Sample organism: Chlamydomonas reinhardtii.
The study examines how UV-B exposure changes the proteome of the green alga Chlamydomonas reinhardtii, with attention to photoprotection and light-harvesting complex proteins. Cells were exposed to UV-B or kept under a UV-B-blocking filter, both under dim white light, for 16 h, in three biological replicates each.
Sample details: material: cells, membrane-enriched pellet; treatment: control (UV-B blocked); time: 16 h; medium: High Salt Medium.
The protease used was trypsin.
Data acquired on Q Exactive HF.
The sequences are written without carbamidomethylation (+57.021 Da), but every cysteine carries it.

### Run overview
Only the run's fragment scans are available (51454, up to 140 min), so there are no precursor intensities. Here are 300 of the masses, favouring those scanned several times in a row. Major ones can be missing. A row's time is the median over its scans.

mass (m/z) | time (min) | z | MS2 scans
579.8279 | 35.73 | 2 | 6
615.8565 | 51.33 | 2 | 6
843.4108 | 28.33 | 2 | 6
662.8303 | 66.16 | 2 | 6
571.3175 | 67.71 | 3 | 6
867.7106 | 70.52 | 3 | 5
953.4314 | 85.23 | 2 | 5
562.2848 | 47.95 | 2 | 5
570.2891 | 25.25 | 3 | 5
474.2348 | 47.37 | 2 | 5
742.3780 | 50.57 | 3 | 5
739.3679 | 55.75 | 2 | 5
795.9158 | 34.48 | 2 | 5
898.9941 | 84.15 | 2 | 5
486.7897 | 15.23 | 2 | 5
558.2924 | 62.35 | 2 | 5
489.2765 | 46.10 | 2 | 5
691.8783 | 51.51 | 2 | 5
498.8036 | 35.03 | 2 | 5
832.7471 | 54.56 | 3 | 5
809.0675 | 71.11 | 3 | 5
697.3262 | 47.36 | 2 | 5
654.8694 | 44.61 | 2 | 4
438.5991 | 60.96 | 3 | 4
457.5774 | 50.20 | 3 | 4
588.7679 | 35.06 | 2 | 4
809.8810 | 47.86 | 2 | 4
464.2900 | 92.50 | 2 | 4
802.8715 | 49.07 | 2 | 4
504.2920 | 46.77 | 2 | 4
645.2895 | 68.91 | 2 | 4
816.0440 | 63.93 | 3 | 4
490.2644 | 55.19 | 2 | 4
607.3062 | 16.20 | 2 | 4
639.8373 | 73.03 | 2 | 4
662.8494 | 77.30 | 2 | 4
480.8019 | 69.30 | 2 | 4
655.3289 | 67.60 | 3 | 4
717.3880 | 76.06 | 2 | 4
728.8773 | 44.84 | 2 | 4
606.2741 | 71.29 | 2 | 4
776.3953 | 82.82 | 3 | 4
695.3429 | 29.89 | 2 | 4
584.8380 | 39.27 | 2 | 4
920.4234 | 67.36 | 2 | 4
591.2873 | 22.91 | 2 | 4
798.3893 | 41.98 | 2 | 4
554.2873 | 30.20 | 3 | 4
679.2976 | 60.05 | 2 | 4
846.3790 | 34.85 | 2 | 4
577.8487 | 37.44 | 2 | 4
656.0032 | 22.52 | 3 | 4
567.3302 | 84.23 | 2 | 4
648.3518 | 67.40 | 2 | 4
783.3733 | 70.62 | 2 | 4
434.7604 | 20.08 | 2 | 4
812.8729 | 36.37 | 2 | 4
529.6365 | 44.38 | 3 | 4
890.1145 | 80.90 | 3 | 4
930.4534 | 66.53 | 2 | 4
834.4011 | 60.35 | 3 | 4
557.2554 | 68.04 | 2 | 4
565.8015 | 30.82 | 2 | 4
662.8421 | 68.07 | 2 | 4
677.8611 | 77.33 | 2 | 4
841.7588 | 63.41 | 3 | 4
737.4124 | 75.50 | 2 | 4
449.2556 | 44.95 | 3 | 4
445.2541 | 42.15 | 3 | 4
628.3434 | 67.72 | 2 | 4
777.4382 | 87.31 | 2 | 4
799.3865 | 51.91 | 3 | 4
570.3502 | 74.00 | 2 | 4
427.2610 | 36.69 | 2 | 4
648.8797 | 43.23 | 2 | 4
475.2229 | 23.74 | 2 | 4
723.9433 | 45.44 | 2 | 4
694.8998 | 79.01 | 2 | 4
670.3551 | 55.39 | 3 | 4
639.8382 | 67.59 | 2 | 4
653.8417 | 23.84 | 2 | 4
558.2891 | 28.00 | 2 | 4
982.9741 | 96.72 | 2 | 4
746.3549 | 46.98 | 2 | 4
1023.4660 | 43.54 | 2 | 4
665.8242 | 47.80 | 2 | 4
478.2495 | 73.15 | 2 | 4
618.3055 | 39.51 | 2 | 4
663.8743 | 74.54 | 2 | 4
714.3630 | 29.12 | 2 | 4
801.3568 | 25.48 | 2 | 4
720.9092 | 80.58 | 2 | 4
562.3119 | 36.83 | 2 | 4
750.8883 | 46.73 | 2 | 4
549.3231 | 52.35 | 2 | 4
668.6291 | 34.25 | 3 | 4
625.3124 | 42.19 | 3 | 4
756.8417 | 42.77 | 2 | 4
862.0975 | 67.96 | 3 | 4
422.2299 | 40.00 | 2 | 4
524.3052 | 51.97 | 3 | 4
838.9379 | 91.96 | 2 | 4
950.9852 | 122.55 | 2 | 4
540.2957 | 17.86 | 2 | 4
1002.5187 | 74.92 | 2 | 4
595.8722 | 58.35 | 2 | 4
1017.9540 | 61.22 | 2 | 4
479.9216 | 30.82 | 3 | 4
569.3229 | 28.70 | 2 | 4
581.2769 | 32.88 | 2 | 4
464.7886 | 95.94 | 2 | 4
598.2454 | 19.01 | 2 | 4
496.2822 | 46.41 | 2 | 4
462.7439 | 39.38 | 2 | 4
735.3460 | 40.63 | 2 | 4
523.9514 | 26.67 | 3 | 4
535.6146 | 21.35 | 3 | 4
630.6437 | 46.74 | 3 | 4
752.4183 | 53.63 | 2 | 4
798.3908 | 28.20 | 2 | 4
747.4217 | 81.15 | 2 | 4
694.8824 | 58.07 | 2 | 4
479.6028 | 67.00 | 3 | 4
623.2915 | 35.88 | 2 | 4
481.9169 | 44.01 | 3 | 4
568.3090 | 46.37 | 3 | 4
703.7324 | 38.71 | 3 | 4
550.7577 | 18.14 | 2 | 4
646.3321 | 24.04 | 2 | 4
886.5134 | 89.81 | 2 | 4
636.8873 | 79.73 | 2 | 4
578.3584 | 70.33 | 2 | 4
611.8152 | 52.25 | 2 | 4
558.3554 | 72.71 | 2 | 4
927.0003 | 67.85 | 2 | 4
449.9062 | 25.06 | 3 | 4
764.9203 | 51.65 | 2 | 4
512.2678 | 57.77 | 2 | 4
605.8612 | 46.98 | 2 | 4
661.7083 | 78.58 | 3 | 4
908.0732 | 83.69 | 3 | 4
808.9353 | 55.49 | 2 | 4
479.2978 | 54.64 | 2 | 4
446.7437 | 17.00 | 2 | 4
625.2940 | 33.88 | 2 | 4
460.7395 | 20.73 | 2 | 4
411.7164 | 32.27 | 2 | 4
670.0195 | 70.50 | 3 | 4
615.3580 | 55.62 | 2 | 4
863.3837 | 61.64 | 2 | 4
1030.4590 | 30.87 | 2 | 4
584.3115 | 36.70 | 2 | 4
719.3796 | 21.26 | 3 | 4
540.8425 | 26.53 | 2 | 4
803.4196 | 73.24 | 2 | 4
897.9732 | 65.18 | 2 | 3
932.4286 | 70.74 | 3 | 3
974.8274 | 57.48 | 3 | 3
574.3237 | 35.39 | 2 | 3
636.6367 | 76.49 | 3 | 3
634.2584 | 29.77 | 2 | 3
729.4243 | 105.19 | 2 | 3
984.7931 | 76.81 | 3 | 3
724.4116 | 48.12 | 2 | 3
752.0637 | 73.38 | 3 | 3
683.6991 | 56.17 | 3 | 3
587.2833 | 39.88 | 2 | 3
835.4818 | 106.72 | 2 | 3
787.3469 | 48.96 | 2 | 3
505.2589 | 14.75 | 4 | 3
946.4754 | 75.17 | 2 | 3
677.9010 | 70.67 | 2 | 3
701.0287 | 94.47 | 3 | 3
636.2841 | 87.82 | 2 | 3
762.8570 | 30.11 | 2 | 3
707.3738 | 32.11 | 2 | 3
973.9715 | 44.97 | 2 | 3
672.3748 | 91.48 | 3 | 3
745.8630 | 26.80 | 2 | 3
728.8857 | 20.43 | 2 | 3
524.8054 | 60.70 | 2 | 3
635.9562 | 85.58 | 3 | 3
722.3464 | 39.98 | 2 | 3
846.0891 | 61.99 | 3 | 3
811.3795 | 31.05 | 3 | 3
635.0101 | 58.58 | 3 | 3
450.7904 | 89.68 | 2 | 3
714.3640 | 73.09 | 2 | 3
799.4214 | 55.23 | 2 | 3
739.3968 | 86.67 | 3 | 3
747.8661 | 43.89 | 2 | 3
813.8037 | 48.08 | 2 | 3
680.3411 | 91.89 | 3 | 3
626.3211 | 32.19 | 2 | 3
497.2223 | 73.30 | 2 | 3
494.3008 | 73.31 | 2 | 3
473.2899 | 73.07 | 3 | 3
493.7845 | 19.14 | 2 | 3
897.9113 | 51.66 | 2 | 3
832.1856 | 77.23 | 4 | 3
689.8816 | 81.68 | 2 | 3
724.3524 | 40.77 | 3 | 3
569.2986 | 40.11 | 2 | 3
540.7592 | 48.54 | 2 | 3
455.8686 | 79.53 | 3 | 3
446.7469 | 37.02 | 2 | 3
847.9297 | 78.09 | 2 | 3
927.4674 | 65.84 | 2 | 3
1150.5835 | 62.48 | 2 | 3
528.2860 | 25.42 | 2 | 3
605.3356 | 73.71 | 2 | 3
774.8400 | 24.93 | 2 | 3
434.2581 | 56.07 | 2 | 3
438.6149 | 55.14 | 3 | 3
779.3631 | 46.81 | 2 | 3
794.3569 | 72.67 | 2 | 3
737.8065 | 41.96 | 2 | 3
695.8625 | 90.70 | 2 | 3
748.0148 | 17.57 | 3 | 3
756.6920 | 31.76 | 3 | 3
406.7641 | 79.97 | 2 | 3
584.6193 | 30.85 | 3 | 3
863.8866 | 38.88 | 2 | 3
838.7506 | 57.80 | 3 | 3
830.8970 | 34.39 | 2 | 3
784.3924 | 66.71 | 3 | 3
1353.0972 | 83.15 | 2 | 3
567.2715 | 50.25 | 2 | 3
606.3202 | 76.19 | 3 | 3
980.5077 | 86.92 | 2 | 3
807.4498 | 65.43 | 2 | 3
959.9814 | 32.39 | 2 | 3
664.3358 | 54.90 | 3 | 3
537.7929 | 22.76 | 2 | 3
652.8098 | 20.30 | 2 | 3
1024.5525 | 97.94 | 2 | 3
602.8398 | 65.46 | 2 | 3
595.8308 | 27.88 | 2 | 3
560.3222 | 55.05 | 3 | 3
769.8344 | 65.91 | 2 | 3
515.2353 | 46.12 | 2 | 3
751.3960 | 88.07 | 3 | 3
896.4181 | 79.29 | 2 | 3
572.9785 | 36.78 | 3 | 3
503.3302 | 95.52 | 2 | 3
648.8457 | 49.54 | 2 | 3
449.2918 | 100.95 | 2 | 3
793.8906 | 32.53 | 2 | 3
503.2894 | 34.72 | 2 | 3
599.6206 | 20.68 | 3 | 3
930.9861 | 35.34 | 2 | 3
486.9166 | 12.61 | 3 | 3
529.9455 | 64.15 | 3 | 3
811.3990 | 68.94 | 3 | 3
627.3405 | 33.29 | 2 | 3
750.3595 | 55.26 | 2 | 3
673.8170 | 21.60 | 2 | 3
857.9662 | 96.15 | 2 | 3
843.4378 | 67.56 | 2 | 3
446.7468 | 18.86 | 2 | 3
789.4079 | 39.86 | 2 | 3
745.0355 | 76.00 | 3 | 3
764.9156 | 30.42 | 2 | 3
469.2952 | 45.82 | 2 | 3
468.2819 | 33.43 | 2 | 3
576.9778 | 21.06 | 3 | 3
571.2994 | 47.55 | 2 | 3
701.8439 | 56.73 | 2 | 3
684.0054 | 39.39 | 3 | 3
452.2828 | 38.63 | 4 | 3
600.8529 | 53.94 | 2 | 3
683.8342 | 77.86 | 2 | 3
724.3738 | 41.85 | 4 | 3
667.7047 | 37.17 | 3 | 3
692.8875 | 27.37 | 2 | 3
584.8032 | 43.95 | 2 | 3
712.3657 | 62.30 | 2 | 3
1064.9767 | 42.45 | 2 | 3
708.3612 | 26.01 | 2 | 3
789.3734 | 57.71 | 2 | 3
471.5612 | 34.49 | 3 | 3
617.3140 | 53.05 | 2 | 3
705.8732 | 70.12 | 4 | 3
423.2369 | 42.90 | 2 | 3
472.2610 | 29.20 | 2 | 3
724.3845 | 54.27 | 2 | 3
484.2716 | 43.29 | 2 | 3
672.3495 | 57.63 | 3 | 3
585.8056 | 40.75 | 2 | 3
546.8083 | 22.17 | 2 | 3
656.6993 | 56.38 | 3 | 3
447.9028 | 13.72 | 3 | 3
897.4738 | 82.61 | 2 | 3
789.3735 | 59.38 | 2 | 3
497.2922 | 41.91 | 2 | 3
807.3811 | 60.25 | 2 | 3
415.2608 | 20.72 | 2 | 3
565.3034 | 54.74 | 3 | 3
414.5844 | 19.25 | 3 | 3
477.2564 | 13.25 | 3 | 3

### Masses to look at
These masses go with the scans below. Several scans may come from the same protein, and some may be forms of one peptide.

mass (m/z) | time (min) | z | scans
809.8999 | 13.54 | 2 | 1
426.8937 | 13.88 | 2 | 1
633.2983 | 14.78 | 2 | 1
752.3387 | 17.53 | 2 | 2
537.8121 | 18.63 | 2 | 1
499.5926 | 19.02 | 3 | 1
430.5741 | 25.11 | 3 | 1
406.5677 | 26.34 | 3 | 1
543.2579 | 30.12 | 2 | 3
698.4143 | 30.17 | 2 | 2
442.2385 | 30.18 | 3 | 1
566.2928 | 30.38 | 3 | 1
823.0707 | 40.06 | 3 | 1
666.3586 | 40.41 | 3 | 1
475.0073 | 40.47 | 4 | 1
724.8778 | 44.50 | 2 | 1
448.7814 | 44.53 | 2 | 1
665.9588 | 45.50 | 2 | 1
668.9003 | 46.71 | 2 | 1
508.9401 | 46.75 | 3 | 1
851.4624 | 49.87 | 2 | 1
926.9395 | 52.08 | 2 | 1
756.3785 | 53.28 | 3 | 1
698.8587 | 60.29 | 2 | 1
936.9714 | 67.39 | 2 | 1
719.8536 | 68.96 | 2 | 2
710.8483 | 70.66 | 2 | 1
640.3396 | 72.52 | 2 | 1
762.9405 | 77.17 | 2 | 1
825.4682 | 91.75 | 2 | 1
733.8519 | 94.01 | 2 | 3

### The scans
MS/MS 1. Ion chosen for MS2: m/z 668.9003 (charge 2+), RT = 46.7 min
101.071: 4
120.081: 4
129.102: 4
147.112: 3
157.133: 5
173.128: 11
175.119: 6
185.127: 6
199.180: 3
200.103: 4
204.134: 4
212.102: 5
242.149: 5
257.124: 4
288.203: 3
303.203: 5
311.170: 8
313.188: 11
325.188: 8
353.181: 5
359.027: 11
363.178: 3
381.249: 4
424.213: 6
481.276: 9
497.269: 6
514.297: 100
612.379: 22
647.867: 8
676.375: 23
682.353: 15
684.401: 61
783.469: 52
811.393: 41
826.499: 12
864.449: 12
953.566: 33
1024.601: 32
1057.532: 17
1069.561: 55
Fragment ions:
ion	m/z
y1 +K	147.11
y2 +G	204.13
y3 +V	303.20
y5 +PN	514.30
y7 +GL	684.40
y8 +V	783.47
y10 +GI	953.57
y11 +A	1024.60
b2 +AL	185.13
b3 +Q	313.19
y1-H2O	129.10
y5-NH3	497.27
b5-NH3	424.21
a2	157.13
internal QA	200.10
internal PN	212.10
internal LQ	242.15
internal QAG	257.12
internal PNV	311.17
internal LPN	325.19
immonium Q	101.07
Peptide: ALQAGIVGLPNVGK (99%)

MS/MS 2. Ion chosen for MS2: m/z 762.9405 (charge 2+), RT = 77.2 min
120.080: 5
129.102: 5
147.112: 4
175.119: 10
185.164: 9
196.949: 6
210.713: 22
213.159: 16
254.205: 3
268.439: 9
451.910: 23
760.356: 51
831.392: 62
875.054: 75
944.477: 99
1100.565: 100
Fragment ions:
ion	m/z
y1 +R	175.12
y8	760.36
y9 +A	831.39
y10 +L	944.48
y12 +GV	1100.57
b2 +VL	213.16
a2	185.16
Peptide: VLVLGVLAGEAEAAGR (90%)

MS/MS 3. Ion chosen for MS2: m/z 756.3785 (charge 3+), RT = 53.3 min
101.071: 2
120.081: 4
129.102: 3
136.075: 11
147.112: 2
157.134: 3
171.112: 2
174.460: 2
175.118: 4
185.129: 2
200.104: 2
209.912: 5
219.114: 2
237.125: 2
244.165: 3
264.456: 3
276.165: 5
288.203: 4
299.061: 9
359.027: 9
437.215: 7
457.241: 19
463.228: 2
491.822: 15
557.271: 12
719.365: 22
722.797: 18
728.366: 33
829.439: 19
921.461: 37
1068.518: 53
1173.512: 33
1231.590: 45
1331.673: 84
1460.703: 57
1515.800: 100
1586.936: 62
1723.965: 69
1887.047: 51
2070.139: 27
Fragment ions:
ion	m/z
y1 +R	175.12
y2 +T	276.17
y6	719.37
y8 +TT	921.46
y9 +F	1068.52
y10 +Y	1231.59
y12 +QT	1460.70
immonium Q	101.07
immonium F	120.08
immonium Y	136.08
Peptide: ATYSTLGLQTYFTTGEKETR (90%)

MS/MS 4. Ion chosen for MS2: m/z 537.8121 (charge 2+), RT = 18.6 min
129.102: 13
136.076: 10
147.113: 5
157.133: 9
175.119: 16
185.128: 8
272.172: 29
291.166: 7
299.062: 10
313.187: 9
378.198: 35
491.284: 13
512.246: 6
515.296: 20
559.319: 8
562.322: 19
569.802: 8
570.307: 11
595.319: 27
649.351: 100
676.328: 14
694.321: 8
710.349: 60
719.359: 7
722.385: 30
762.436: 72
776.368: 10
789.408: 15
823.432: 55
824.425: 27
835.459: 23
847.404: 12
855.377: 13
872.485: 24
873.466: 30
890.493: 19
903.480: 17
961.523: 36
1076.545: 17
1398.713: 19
Fragment ions:
ion	m/z
y1 +K	147.11
y3 +GS	291.17
y4 +S	378.20
y5 +I	491.28
y6 +A	562.32
y7 +S	649.35
y8 +L	762.44
y9 +Q	890.49
y10 +A	961.52
b2 +LA	185.13
b3 +Q	313.19
y1-H2O	129.10
y9-H2O	872.49
y9-NH3	873.47
a2	157.13
Peptide: LAQLSAISGSK (99%)

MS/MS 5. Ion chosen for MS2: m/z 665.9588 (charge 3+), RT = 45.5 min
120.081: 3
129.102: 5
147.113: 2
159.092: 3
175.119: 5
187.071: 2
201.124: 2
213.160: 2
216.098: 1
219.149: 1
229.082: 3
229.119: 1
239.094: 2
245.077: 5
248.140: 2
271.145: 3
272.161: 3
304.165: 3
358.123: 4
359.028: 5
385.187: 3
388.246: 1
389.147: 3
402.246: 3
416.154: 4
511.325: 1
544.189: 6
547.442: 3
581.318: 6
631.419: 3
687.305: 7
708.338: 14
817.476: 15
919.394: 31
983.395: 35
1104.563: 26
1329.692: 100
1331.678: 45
Fragment ions:
ion	m/z
y1 +K	147.11
y7	708.34
y9 +CD	983.40
b2 +[+42.0106]-AD	229.08
b3 +E	358.12
b5 +GE	544.19
y1-H2O	129.10
y9-CH4SO	919.39
Peptide: [+42.0106]-ADEGEVSALVCDNGSGM[+15.9949]VK (90%)

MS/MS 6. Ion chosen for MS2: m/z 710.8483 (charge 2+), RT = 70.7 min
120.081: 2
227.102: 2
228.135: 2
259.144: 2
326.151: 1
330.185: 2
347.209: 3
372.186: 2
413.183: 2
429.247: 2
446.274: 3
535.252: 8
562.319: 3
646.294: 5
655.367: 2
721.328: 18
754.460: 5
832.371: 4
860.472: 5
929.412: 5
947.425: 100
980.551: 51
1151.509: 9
Fragment ions:
ion	m/z
y4	372.19
y5 +Y	535.25
y6 +W	721.33
y8 +PE	947.43
y10 +GF	1151.51
y7-H2O	832.37
y8-H2O	929.41
internal PE	227.10
internal GLG	228.14
internal PEW	413.18
immonium F	120.08
Peptide: VGLGFPEWYD[-18.0106]AGK (40%); anything else (60%)

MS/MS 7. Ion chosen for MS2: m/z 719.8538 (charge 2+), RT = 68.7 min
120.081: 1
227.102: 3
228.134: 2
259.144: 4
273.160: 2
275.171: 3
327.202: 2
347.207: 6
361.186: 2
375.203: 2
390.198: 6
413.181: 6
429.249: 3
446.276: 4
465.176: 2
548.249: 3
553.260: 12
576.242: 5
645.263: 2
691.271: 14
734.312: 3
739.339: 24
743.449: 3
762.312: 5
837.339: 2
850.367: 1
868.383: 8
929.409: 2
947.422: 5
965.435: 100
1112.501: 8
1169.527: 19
Fragment ions:
ion	m/z
y3 +AGK	275.17
y4 +D	390.20
y5 +Y	553.26
y6 +W	739.34
y7 +E	868.38
y8 +P	965.44
y9 +F	1112.50
y10 +G	1169.53
b4	327.20
y7-H2O	850.37
y8-H2O	947.42
internal PE	227.10
internal GLG	228.13
internal GLGF	375.20
internal PEW	413.18
internal WYD	465.18
internal PEWY	576.24
internal PEWYD	691.27
internal PEWYDA	762.31
immonium F	120.08
Peptide: VGLGFPEWYDAGK (99%)

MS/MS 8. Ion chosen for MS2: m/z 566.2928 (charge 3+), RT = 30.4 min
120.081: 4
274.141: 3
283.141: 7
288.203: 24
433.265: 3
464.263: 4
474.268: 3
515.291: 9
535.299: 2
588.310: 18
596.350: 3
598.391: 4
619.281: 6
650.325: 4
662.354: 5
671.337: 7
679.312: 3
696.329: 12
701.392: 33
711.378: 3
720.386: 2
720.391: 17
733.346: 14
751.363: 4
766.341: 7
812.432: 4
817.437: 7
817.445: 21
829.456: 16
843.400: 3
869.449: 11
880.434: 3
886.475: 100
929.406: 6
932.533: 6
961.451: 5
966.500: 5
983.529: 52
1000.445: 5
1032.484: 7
Fragment ions:
ion	m/z
y6	720.39
y7 +P	817.45
b5	464.26
b6 +A	535.30
b7 +D	650.33
immonium F	120.08
Peptide: AAAHLADTEPPTIFDK (90%)
Apparently also in the isolation window: FPGQLNADLR/2 at m/z 565.80, with y2 288.20, y4 474.27, y5 588.31, y6 701.39, y7 829.46, b8 843.40, y8 886.48, y9 983.53

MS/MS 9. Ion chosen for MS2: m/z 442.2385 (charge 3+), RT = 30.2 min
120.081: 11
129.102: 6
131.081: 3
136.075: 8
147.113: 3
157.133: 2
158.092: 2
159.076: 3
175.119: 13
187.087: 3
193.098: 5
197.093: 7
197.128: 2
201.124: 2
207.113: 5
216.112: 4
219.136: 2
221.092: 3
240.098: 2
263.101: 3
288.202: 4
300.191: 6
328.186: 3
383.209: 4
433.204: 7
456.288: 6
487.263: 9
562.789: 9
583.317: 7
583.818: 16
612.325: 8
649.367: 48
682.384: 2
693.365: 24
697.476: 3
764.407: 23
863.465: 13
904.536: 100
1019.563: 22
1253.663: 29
Fragment ions:
ion	m/z
y1 +R	175.12
y2 +L	288.20
y5 +PYT	649.37
y7 +VR	904.54
y8 +D	1019.56
y9^2 +F	583.82
y10 +S	1253.66
b2 +AS	159.08
y1-NH3	158.09
a2	131.08
internal FD	263.10
immonium F	120.08
immonium Y	136.08
Peptide: ASFDVRPYTLR (99%)

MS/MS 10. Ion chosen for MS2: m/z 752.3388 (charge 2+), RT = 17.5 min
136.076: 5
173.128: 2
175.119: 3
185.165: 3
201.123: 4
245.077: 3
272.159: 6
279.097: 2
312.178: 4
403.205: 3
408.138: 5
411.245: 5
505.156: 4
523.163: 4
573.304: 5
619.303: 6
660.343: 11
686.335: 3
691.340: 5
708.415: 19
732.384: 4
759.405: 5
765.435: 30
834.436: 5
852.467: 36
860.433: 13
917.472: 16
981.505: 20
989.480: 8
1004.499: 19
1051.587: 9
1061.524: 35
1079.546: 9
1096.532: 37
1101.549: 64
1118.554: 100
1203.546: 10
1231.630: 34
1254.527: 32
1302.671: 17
Fragment ions:
ion	m/z
y1 +R	175.12
y2 +H	312.18
y3 +V	411.25
y6 +PSI	708.42
y7 +G	765.44
y8 +S	852.47
y9 +E	981.51
y10 +D	1096.53
b2 +[+27.9949]-SE	245.08
b3 +Y	408.14
b4 +D	523.16
b4-H2O	505.16
immonium Y	136.08
Peptide: [+27.9949]-SEYDESGPSIVHR (80%); anything else (20%)

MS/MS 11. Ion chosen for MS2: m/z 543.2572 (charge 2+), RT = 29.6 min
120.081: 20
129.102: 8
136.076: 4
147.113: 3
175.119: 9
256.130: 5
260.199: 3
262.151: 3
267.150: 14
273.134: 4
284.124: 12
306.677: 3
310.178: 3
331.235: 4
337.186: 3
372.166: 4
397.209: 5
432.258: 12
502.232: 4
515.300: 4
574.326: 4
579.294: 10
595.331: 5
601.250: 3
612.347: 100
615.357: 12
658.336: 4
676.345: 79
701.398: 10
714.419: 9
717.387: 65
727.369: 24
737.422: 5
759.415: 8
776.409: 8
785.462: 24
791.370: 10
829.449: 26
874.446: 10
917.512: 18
Fragment ions:
ion	m/z
y1 +R	175.12
y2 +S	262.15
y4 +GL	432.26
y5 +M[+15.9949]	579.29
y6 +P	676.35
y7 +D	791.37
y6-CH4SO	612.35
y6-H2O	658.34
y8-CH4SO	874.45
a2	267.15
internal PM[+15.9949]GLS	502.23
immonium F	120.08
Peptide: FFDPM[+15.9949]GLSR (99%)

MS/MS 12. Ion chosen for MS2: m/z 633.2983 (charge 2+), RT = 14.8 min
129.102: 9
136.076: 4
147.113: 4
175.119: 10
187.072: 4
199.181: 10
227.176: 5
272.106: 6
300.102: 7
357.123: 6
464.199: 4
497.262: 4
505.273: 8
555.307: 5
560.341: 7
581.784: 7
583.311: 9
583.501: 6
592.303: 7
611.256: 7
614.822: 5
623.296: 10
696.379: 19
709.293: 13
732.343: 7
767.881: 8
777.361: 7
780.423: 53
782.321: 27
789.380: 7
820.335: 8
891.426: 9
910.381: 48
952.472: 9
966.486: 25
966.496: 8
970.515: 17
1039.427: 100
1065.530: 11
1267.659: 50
Fragment ions:
ion	m/z
y1 +R	175.12
y3 +CE	464.20
y4 +F	611.26
y6 +GN	782.32
y7 +Q	910.38
y8 +E	1039.43
b2 +II	227.18
a2	199.18
Peptide: IIEQGNFCER (99%)

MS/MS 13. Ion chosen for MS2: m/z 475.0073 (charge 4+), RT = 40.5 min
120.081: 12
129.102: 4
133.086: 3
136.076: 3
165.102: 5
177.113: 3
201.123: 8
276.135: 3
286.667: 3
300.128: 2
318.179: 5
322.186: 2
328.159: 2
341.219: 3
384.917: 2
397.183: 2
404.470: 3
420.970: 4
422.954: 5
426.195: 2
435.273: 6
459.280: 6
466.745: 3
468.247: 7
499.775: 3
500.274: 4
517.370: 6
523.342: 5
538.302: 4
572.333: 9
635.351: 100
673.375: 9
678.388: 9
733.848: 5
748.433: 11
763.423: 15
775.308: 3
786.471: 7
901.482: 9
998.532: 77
Fragment ions:
ion	m/z
y2 +FR	322.19
y3 +I	435.27
y4 +H	572.33
y4^2	286.67
y5 +T	673.38
y6 +I	786.47
y7 +D	901.48
y8 +P	998.53
y8^2	499.78
b2 +FQ	276.14
internal ANN	300.13
internal NNV	328.16
internal PANN	397.18
immonium F	120.08
y8^2 M+1	500.27
Peptide: FQPANNVKPDITHIFR (99%)

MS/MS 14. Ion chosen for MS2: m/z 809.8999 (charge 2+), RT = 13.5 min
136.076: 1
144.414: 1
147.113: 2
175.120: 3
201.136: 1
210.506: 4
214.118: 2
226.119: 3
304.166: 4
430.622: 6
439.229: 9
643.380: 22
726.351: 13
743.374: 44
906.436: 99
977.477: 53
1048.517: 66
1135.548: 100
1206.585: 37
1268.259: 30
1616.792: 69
Fragment ions:
ion	m/z
y1 +R	175.12
y8	743.37
y9 +Y	906.44
y10 +A	977.48
y11 +A	1048.52
y12 +S	1135.55
y13 +A	1206.59
y8-NH3	726.35
immonium Y	136.08
Peptide: IGAGNASAAYGPNAASAR (90%)

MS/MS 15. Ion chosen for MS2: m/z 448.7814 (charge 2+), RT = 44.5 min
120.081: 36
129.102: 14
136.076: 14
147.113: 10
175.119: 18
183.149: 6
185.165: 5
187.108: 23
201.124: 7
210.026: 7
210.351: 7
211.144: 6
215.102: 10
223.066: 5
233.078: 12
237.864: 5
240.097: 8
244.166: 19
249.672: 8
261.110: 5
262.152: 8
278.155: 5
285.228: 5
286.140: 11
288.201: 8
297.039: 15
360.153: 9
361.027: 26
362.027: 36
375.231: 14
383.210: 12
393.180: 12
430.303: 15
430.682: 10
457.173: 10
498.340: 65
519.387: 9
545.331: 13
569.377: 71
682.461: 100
Fragment ions:
ion	m/z
y1 +R	175.12
y2 +L	288.20
y4 +PL	498.34
y4^2	249.67
y5 +A	569.38
y6 +I	682.46
b2 +DV	215.10
a2	187.11
internal PL-CO	183.15
internal PL	211.14
Peptide: DVIAPLLR (99%)

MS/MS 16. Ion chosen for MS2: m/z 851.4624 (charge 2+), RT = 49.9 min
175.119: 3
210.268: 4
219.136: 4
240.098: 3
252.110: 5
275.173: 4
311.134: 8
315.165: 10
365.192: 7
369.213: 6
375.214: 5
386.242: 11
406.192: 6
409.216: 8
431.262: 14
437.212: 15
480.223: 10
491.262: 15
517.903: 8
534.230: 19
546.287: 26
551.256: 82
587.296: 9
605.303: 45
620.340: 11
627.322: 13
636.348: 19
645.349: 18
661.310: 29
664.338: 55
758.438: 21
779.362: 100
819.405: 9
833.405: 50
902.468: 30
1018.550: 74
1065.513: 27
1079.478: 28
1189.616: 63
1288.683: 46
Fragment ions:
ion	m/z
y2 +QK	275.17
y4 +GV	431.26
y5 +D	546.29
y6 +V	645.35
y7 +L	758.44
y9 +PY	1018.55
y11 +GN	1189.62
y12 +V	1288.68
b4	315.17
Peptide: SGLGVVGNPYLVDGVQK (99%)

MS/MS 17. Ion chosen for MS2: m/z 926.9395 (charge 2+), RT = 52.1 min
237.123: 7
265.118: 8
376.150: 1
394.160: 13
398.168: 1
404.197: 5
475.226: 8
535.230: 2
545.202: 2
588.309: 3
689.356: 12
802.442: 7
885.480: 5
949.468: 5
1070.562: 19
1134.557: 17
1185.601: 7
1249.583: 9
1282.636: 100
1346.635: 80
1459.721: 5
Fragment ions:
ion	m/z
y4	475.23
y5 +I	588.31
y6 +T	689.36
y7 +I	802.44
y8 +M[+15.9949]	949.47
y10 +GQ	1134.56
y11 +D	1249.58
y12 +P	1346.64
y13 +L	1459.72
b2 +TY	265.12
b3 +E	394.16
y8-CH4SO	885.48
y10-CH4SO	1070.56
y12-CH4SO	1282.64
b3-H2O	376.15
a2	237.12
internal PDGQ	398.17
internal PDGQM[+15.9949]	545.20
Peptide: TYELPDGQM[+15.9949]ITIGNER (99%)

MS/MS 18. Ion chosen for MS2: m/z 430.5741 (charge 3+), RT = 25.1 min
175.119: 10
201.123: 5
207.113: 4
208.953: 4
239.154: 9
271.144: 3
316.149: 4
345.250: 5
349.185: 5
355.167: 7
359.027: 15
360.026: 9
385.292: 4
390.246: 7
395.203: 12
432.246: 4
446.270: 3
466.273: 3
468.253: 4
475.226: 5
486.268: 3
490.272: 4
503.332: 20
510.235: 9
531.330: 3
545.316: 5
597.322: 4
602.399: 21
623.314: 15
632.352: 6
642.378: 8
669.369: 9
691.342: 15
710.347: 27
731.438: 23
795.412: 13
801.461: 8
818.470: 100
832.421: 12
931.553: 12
Fragment ions:
ion	m/z
y1 +R	175.12
y3 +SK	390.25
y4 +L	503.33
y5 +V	602.40
y6 +E	731.44
y7 +S	818.47
y8 +L	931.55
y8^2	466.27
internal LS	201.12
internal SEV	316.15
Peptide: AGETLSEVLSKR (99%)

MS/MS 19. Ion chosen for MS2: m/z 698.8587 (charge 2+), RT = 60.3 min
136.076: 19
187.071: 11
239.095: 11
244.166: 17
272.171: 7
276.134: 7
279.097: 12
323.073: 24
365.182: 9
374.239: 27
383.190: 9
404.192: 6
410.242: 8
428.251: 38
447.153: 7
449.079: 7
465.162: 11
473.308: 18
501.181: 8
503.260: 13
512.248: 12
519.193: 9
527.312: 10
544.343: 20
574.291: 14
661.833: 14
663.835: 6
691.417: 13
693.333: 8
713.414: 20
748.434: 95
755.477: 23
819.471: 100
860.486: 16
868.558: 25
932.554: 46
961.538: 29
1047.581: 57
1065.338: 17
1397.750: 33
Fragment ions:
ion	m/z
y4	374.24
y5 +V	473.31
y6 +A	544.34
y7 +F	691.42
y8 +G	748.43
y9 +A	819.47
y9^2	410.24
y10 +L	932.55
y11 +D	1047.58
b2 +GE	187.07
b4 +YD	465.16
y6-NH3	527.31
y13-NH3^2	661.83
b4-H2O	447.15
internal AGF	276.13
internal YD	279.10
immonium Y	136.08
Peptide: GEYDLAGFAVGAVK (99%)

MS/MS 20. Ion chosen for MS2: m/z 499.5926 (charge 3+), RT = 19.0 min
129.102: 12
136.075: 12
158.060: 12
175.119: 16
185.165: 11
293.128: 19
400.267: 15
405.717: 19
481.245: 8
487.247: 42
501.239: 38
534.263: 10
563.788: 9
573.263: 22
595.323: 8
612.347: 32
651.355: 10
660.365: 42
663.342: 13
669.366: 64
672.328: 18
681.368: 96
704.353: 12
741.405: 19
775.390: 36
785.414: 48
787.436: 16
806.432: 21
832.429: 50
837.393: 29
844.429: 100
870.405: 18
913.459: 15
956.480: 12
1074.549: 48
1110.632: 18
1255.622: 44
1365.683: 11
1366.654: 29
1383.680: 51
Fragment ions:
ion	m/z
y1 +R	175.12
y8	913.46
y10^2 +GR	563.79
y11 +E	1255.62
y12 +Q	1383.68
b6	681.37
y12-NH3	1366.65
Peptide: IQEGRPNPADLMR (99%)

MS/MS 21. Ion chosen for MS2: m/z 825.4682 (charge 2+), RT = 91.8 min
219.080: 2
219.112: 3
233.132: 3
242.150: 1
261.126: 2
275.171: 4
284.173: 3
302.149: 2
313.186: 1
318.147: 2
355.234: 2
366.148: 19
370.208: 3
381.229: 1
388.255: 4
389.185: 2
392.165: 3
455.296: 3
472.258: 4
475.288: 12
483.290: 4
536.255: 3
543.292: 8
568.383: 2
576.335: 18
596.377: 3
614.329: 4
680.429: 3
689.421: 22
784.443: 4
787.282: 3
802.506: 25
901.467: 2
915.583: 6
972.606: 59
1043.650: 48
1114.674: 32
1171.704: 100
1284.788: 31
Fragment ions:
ion	m/z
y3 +GAK	275.17
y4 +I	388.26
y5 +S	475.29
y6 +T	576.34
y7 +L	689.42
y8 +I	802.51
y9 +I	915.58
y10 +G	972.61
y11 +A	1043.65
y12 +A	1114.67
y13 +G	1171.70
y14 +L	1284.79
b2 +FA	219.11
b3 +M[+15.9949]	366.15
b5 +LG	536.26
b3-CH4SO	302.15
b5-CH4SO	472.26
b6-CH4SO	543.29
b7-CH4SO	614.33
internal AM[+15.9949]	219.08
internal M[+15.9949]L-CO	233.13
internal LGA	242.15
internal M[+15.9949]L	261.13
internal LGAA	313.19
internal M[+15.9949]LG	318.15
internal AGII	355.23
internal AM[+15.9949]LG	389.19
Peptide: FAM[+15.9949]LGAAGIILTSIGAK (99%)

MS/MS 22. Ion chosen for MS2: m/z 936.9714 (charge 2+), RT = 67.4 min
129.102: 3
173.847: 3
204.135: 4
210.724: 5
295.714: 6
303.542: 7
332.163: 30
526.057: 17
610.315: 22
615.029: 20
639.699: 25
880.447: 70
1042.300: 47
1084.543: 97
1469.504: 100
Fragment ions:
ion	m/z
y2 +GK	204.14
y6	610.32
y9 +AAQ	880.45
y11 +GF	1084.54
b3 +LAM[+15.9949]	332.16
y1-H2O	129.10
Peptide: LAM[+15.9949]IACLGFAAQYAATGK (90%)

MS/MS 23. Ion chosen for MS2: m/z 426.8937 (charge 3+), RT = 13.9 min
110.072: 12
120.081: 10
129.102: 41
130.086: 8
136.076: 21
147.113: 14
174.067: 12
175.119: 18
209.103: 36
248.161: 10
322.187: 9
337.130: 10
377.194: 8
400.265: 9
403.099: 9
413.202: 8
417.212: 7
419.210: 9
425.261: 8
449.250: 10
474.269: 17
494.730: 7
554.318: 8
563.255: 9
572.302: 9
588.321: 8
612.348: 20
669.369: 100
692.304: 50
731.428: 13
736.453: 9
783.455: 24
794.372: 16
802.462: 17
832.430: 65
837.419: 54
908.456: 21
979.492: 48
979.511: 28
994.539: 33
Fragment ions:
ion	m/z
y1 +K	147.11
y8	837.42
y8^2	419.21
y9 +A	908.46
y10 +A	979.49
y1-H2O	129.10
y1-NH3	130.09
immonium F	120.08
Peptide: LSVAAGGDKDAFK (90%)

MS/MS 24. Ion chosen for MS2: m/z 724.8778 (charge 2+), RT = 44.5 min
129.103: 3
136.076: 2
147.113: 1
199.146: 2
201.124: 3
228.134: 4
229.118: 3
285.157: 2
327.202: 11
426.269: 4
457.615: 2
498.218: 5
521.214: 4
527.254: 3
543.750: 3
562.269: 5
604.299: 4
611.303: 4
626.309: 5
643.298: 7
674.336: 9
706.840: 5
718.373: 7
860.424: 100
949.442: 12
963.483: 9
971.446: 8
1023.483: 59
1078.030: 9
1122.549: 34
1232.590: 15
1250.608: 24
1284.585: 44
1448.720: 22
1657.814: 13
Fragment ions:
ion	m/z
y7	860.42
y8 +Y	1023.48
y9 +V	1122.55
y10 +Q	1250.61
b2 +VV	199.15
b3 +Q	327.20
b4 +V	426.27
y10-H2O	1232.59
internal VT	201.12
internal VQ	228.13
immonium Y	136.08
Peptide: VVQVYPVTWSDR (90%)

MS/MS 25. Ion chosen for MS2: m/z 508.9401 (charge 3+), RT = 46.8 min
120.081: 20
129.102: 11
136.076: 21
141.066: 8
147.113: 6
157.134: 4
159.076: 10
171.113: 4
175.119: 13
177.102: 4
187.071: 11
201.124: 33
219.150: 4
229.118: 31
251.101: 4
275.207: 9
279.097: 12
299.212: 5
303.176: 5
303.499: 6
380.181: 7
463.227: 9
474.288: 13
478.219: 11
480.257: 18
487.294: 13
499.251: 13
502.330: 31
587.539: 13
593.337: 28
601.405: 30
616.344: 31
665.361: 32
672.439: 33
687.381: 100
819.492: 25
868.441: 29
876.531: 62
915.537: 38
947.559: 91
Compared with scan 19, this peptide measures about 128.10 Da heavier. Shared peaks include scan 19's b2. Moved by the same mass: that scan's y4 to 502.33 (y5 here), y5 to 601.41 (y6 here), y6 to 672.44 (y7 here), y8 to 876.53 (y9 here), y9 to 947.56 (y10 here).
Fragment ions:
ion	m/z
y1 +K	147.11
y2 +K	275.21
y5 +GAV	502.33
y6 +V	601.41
y7 +A	672.44
y9 +GF	876.53
y10 +A	947.56
y10^2	474.29
b2 +GE	187.07
y1-H2O	129.10
a2	159.08
immonium F	120.08
immonium Y	136.08
Peptide: GEYDLAGFAVGAVKK (99%)

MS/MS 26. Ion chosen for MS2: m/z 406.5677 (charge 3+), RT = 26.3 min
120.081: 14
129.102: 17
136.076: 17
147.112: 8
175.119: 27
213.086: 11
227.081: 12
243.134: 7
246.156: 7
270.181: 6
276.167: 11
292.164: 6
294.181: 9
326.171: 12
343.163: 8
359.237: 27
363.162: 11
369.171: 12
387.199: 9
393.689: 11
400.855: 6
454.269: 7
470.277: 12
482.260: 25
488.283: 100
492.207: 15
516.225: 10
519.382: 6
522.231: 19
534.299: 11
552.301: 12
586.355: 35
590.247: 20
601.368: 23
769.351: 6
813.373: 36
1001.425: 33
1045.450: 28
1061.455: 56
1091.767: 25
Fragment ions:
ion	m/z
y1 +R	175.12
y2 +A	246.16
y3 +I	359.24
y4 +E	488.28
y5 +I	601.37
b2 +YK	292.16
y4-H2O	470.28
internal PDI	326.17
internal KPDI	454.27
immonium Y	136.08
Peptide: YKPDIIEIAR (99%)

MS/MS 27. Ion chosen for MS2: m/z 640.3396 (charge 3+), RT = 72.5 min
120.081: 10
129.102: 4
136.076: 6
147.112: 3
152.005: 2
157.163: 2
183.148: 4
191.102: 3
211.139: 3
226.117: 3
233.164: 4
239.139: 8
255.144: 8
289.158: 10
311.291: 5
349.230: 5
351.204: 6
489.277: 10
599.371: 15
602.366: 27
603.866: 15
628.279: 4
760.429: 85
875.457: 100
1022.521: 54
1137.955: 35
Fragment ions: none
Peptide: unidentified

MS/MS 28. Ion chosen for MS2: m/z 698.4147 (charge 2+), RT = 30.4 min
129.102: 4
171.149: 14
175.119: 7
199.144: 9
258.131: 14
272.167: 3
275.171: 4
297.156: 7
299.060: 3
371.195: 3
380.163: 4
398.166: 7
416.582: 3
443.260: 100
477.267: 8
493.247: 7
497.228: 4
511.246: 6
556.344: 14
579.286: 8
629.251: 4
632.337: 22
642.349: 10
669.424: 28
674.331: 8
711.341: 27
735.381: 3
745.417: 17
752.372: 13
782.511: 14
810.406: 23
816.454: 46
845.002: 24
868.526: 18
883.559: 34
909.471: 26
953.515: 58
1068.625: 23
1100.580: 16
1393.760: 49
Fragment ions:
ion	m/z
y2 +QK	275.17
y4 +PA	443.26
y5 +L	556.34
y6 +L	669.42
y7 +I	782.51
y8 +T	883.56
b2 +VV	199.14
y1-H2O	129.10
a2	171.15
internal PAQ	297.16
Peptide: VVEGQTILLPAQK (99%)

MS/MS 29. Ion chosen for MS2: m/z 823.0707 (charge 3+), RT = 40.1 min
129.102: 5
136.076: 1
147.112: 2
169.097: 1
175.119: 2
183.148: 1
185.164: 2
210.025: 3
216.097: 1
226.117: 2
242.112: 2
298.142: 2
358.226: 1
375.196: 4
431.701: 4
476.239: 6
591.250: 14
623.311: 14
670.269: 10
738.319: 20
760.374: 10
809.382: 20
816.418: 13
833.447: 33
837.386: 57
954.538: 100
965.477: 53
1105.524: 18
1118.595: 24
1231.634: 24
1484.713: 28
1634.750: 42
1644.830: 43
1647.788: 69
Fragment ions: none
Peptide: not identified

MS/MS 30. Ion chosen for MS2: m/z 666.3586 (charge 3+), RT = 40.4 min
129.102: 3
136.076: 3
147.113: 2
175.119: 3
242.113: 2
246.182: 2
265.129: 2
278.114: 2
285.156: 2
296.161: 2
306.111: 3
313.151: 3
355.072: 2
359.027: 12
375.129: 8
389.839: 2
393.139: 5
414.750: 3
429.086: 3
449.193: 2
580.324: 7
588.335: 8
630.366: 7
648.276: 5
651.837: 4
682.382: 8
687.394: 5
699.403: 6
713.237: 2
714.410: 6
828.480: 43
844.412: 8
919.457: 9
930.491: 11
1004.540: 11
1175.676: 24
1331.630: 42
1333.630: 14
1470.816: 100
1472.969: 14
Fragment ions:
ion	m/z
y1 +K	147.11
y2 +V	246.18
y10	1175.68
y10^2	588.34
y12^2 +PT	687.39
y13 +P	1470.82
b10	919.46
y1-H2O	129.10
internal PSG	242.11
internal PPT	296.16
internal PSGA	313.15
immonium Y	136.08
Peptide: VDPSGAPPTPLADKLEYVK (90%)

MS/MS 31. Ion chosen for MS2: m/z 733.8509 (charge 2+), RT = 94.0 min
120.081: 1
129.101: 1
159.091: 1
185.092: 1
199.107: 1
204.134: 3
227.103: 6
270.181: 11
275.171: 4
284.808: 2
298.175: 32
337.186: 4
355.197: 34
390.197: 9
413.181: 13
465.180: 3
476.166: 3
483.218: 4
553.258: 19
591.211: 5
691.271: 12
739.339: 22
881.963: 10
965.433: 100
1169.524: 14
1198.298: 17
Compared with scan 7, the neutral mass is about 27.99 Da heavier. The peaks in common include scan 7's y3, y4, y5, y6, y8 and y10. Shifted by that mass: that scan's b4 to 355.20.
Fragment ions:
ion	m/z
y2 +GK	204.13
y3 +A	275.17
y4 +D	390.20
y5 +Y	553.26
y6 +W	739.34
y8 +PE	965.43
y8^2	483.22
y10 +GF	1169.52
b2 +[+27.9949]-VG	185.09
b3 +L	298.18
b4 +G	355.20
y1-H2O	129.10
b4-H2O	337.19
a3	270.18
internal PE-CO	199.11
internal PE	227.10
internal PEW	413.18
internal PEWYD	691.27
immonium F	120.08
immonium W	159.09
Peptide: [+27.9949]-VGLGFPEWYDAGK (85%); anything else (15%)

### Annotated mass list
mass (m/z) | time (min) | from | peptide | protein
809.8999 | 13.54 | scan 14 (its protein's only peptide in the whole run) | IGAGNASAAYGPNAASAR | Prolyl 4-hydroxylase alpha subunit domain-containing protein (A0A2K3E271) (rests on one peptide)
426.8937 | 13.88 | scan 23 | LSVAAGGDKDAFK | DEAD-box ATP-dependent RNA helicase 28 (A0A2K3D959)
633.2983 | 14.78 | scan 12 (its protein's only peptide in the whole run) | IIEQGNFCER | Uncharacterized protein (A0A2K3DV42) (rests on one peptide)
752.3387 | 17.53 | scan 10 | [+27.9949]-SEYDESGPSIVHR (uncertain) | Actin (P53498), if the peptide is right
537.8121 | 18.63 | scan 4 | LAQLSAISGSK | Obg-like ATPase 1 (A0A2K3CYZ7)
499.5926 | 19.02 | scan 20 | IQEGRPNPADLMR | Carbamoyl phosphate synthase arginine-specific large chain, chloroplastic (A0A2K3DGA4)
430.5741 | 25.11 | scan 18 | AGETLSEVLSKR | LysM domain-containing protein (A8J094)
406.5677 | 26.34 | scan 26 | YKPDIIEIAR | Carbamoyl phosphate synthase arginine-specific large chain, chloroplastic (A0A2K3DGA4)
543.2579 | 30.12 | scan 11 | FFDPM[+15.9949]GLSR | LhcI-7
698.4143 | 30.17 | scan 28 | VVEGQTILLPAQK | LysM domain-containing protein (A8J094)
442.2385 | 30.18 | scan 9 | ASFDVRPYTLR | LysM domain-containing protein (A8J094)
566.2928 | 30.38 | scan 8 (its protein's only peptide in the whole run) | AAAHLADTEPPTIFDK | Uncharacterized protein (A8HVN9) (rests on one peptide)
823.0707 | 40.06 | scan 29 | unassigned | -
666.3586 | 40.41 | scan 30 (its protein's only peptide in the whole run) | VDPSGAPPTPLADKLEYVK | Prolyl endopeptidase (A0A2K3D6V6) (rests on one peptide)
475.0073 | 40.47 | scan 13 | FQPANNVKPDITHIFR | Ribophorin II (A0A2K3DH22)
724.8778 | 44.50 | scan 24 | VVQVYPVTWSDR | Aldehyde dehydrogenase domain-containing protein (A0A2K3D385)
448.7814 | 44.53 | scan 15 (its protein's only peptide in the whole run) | DVIAPLLR | Uncharacterized protein (A8J5W3) (rests on one peptide)
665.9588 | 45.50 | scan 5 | [+42.0106]-ADEGEVSALVCDNGSGM[+15.9949]VK | Actin (P53498)
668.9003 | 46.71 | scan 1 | ALQAGIVGLPNVGK | Obg-like ATPase 1 (A0A2K3CYZ7)
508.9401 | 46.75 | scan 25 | GEYDLAGFAVGAVKK | Phosphoribosylformylglycinamidine cyclo-ligase (A8I6R4)
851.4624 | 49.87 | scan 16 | SGLGVVGNPYLVDGVQK | Aldehyde dehydrogenase domain-containing protein (A0A2K3D385)
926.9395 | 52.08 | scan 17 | TYELPDGQM[+15.9949]ITIGNER | Actin (P53498)
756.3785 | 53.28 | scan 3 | ATYSTLGLQTYFTTGEKETR | Obg-like ATPase 1 (A0A2K3CYZ7)
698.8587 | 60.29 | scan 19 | GEYDLAGFAVGAVK | Phosphoribosylformylglycinamidine cyclo-ligase (A8I6R4)
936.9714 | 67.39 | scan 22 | LAM[+15.9949]IACLGFAAQYAATGK | LhcI-7
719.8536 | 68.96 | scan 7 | VGLGFPEWYDAGK | LhcI-7
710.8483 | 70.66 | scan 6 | VGLGFPEWYD[-18.0106]AGK (only a guess) | LhcI-7, if the peptide is right
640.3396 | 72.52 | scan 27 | unassigned | -
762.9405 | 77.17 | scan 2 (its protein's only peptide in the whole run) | VLVLGVLAGEAEAAGR | EF-hand domain-containing protein (A0A2K3DTI7) (rests on one peptide)
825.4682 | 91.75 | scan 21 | FAM[+15.9949]LGAAGIILTSIGAK | LhcI-7
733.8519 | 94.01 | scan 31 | [+27.9949]-VGLGFPEWYDAGK | LhcI-7

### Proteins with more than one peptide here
- Scans 1, 3 and 4: 3 peptides of Obg-like ATPase 1 (CHLRE_13g562150v5, A0A2K3CYZ7). These scans cover residues 35-48, 85-95 and 312-331 of its 403 residues.
- Scans 5 and 17: 2 peptides of Actin (P53498). These scans cover residues 2-20 and 241-256 of its 377 residues. Scan 10 may belong here too.
- Scans 7, 11, 21, 22 and 31: 4 peptides of Chlorophyll a-b binding protein, chloroplastic (LhcI-7, Q75VY4). These scans cover residues 78-107, 169-177 and 196-213 of its 241 residues. Scan 6 may belong here too.
- Scans 9, 18 and 28: 3 peptides of LysM domain-containing protein (CHLRE_09g393765v5, A8J094). These scans cover residues 27-37, 68-80 and 103-114 of its 202 residues.
- Scans 16 and 24: 2 peptides of Aldehyde dehydrogenase domain-containing protein (CHLRE_12g501050v5, A0A2K3D385). These scans cover residues 113-124 and 511-527 of its 574 residues.
- Scans 19 and 25: 2 peptides of Phosphoribosylformylglycinamidine cyclo-ligase (CHLRE_07g318750v5, A8I6R4). These scans cover residues 185-199 of its 373 residues.
- Scans 20 and 26: 2 peptides of Carbamoyl phosphate synthase arginine-specific large chain, chloroplastic (CHLRE_08g358580v5, A0A2K3DGA4). These scans cover residues 1045-1054 and 1086-1098 of its 1177 residues.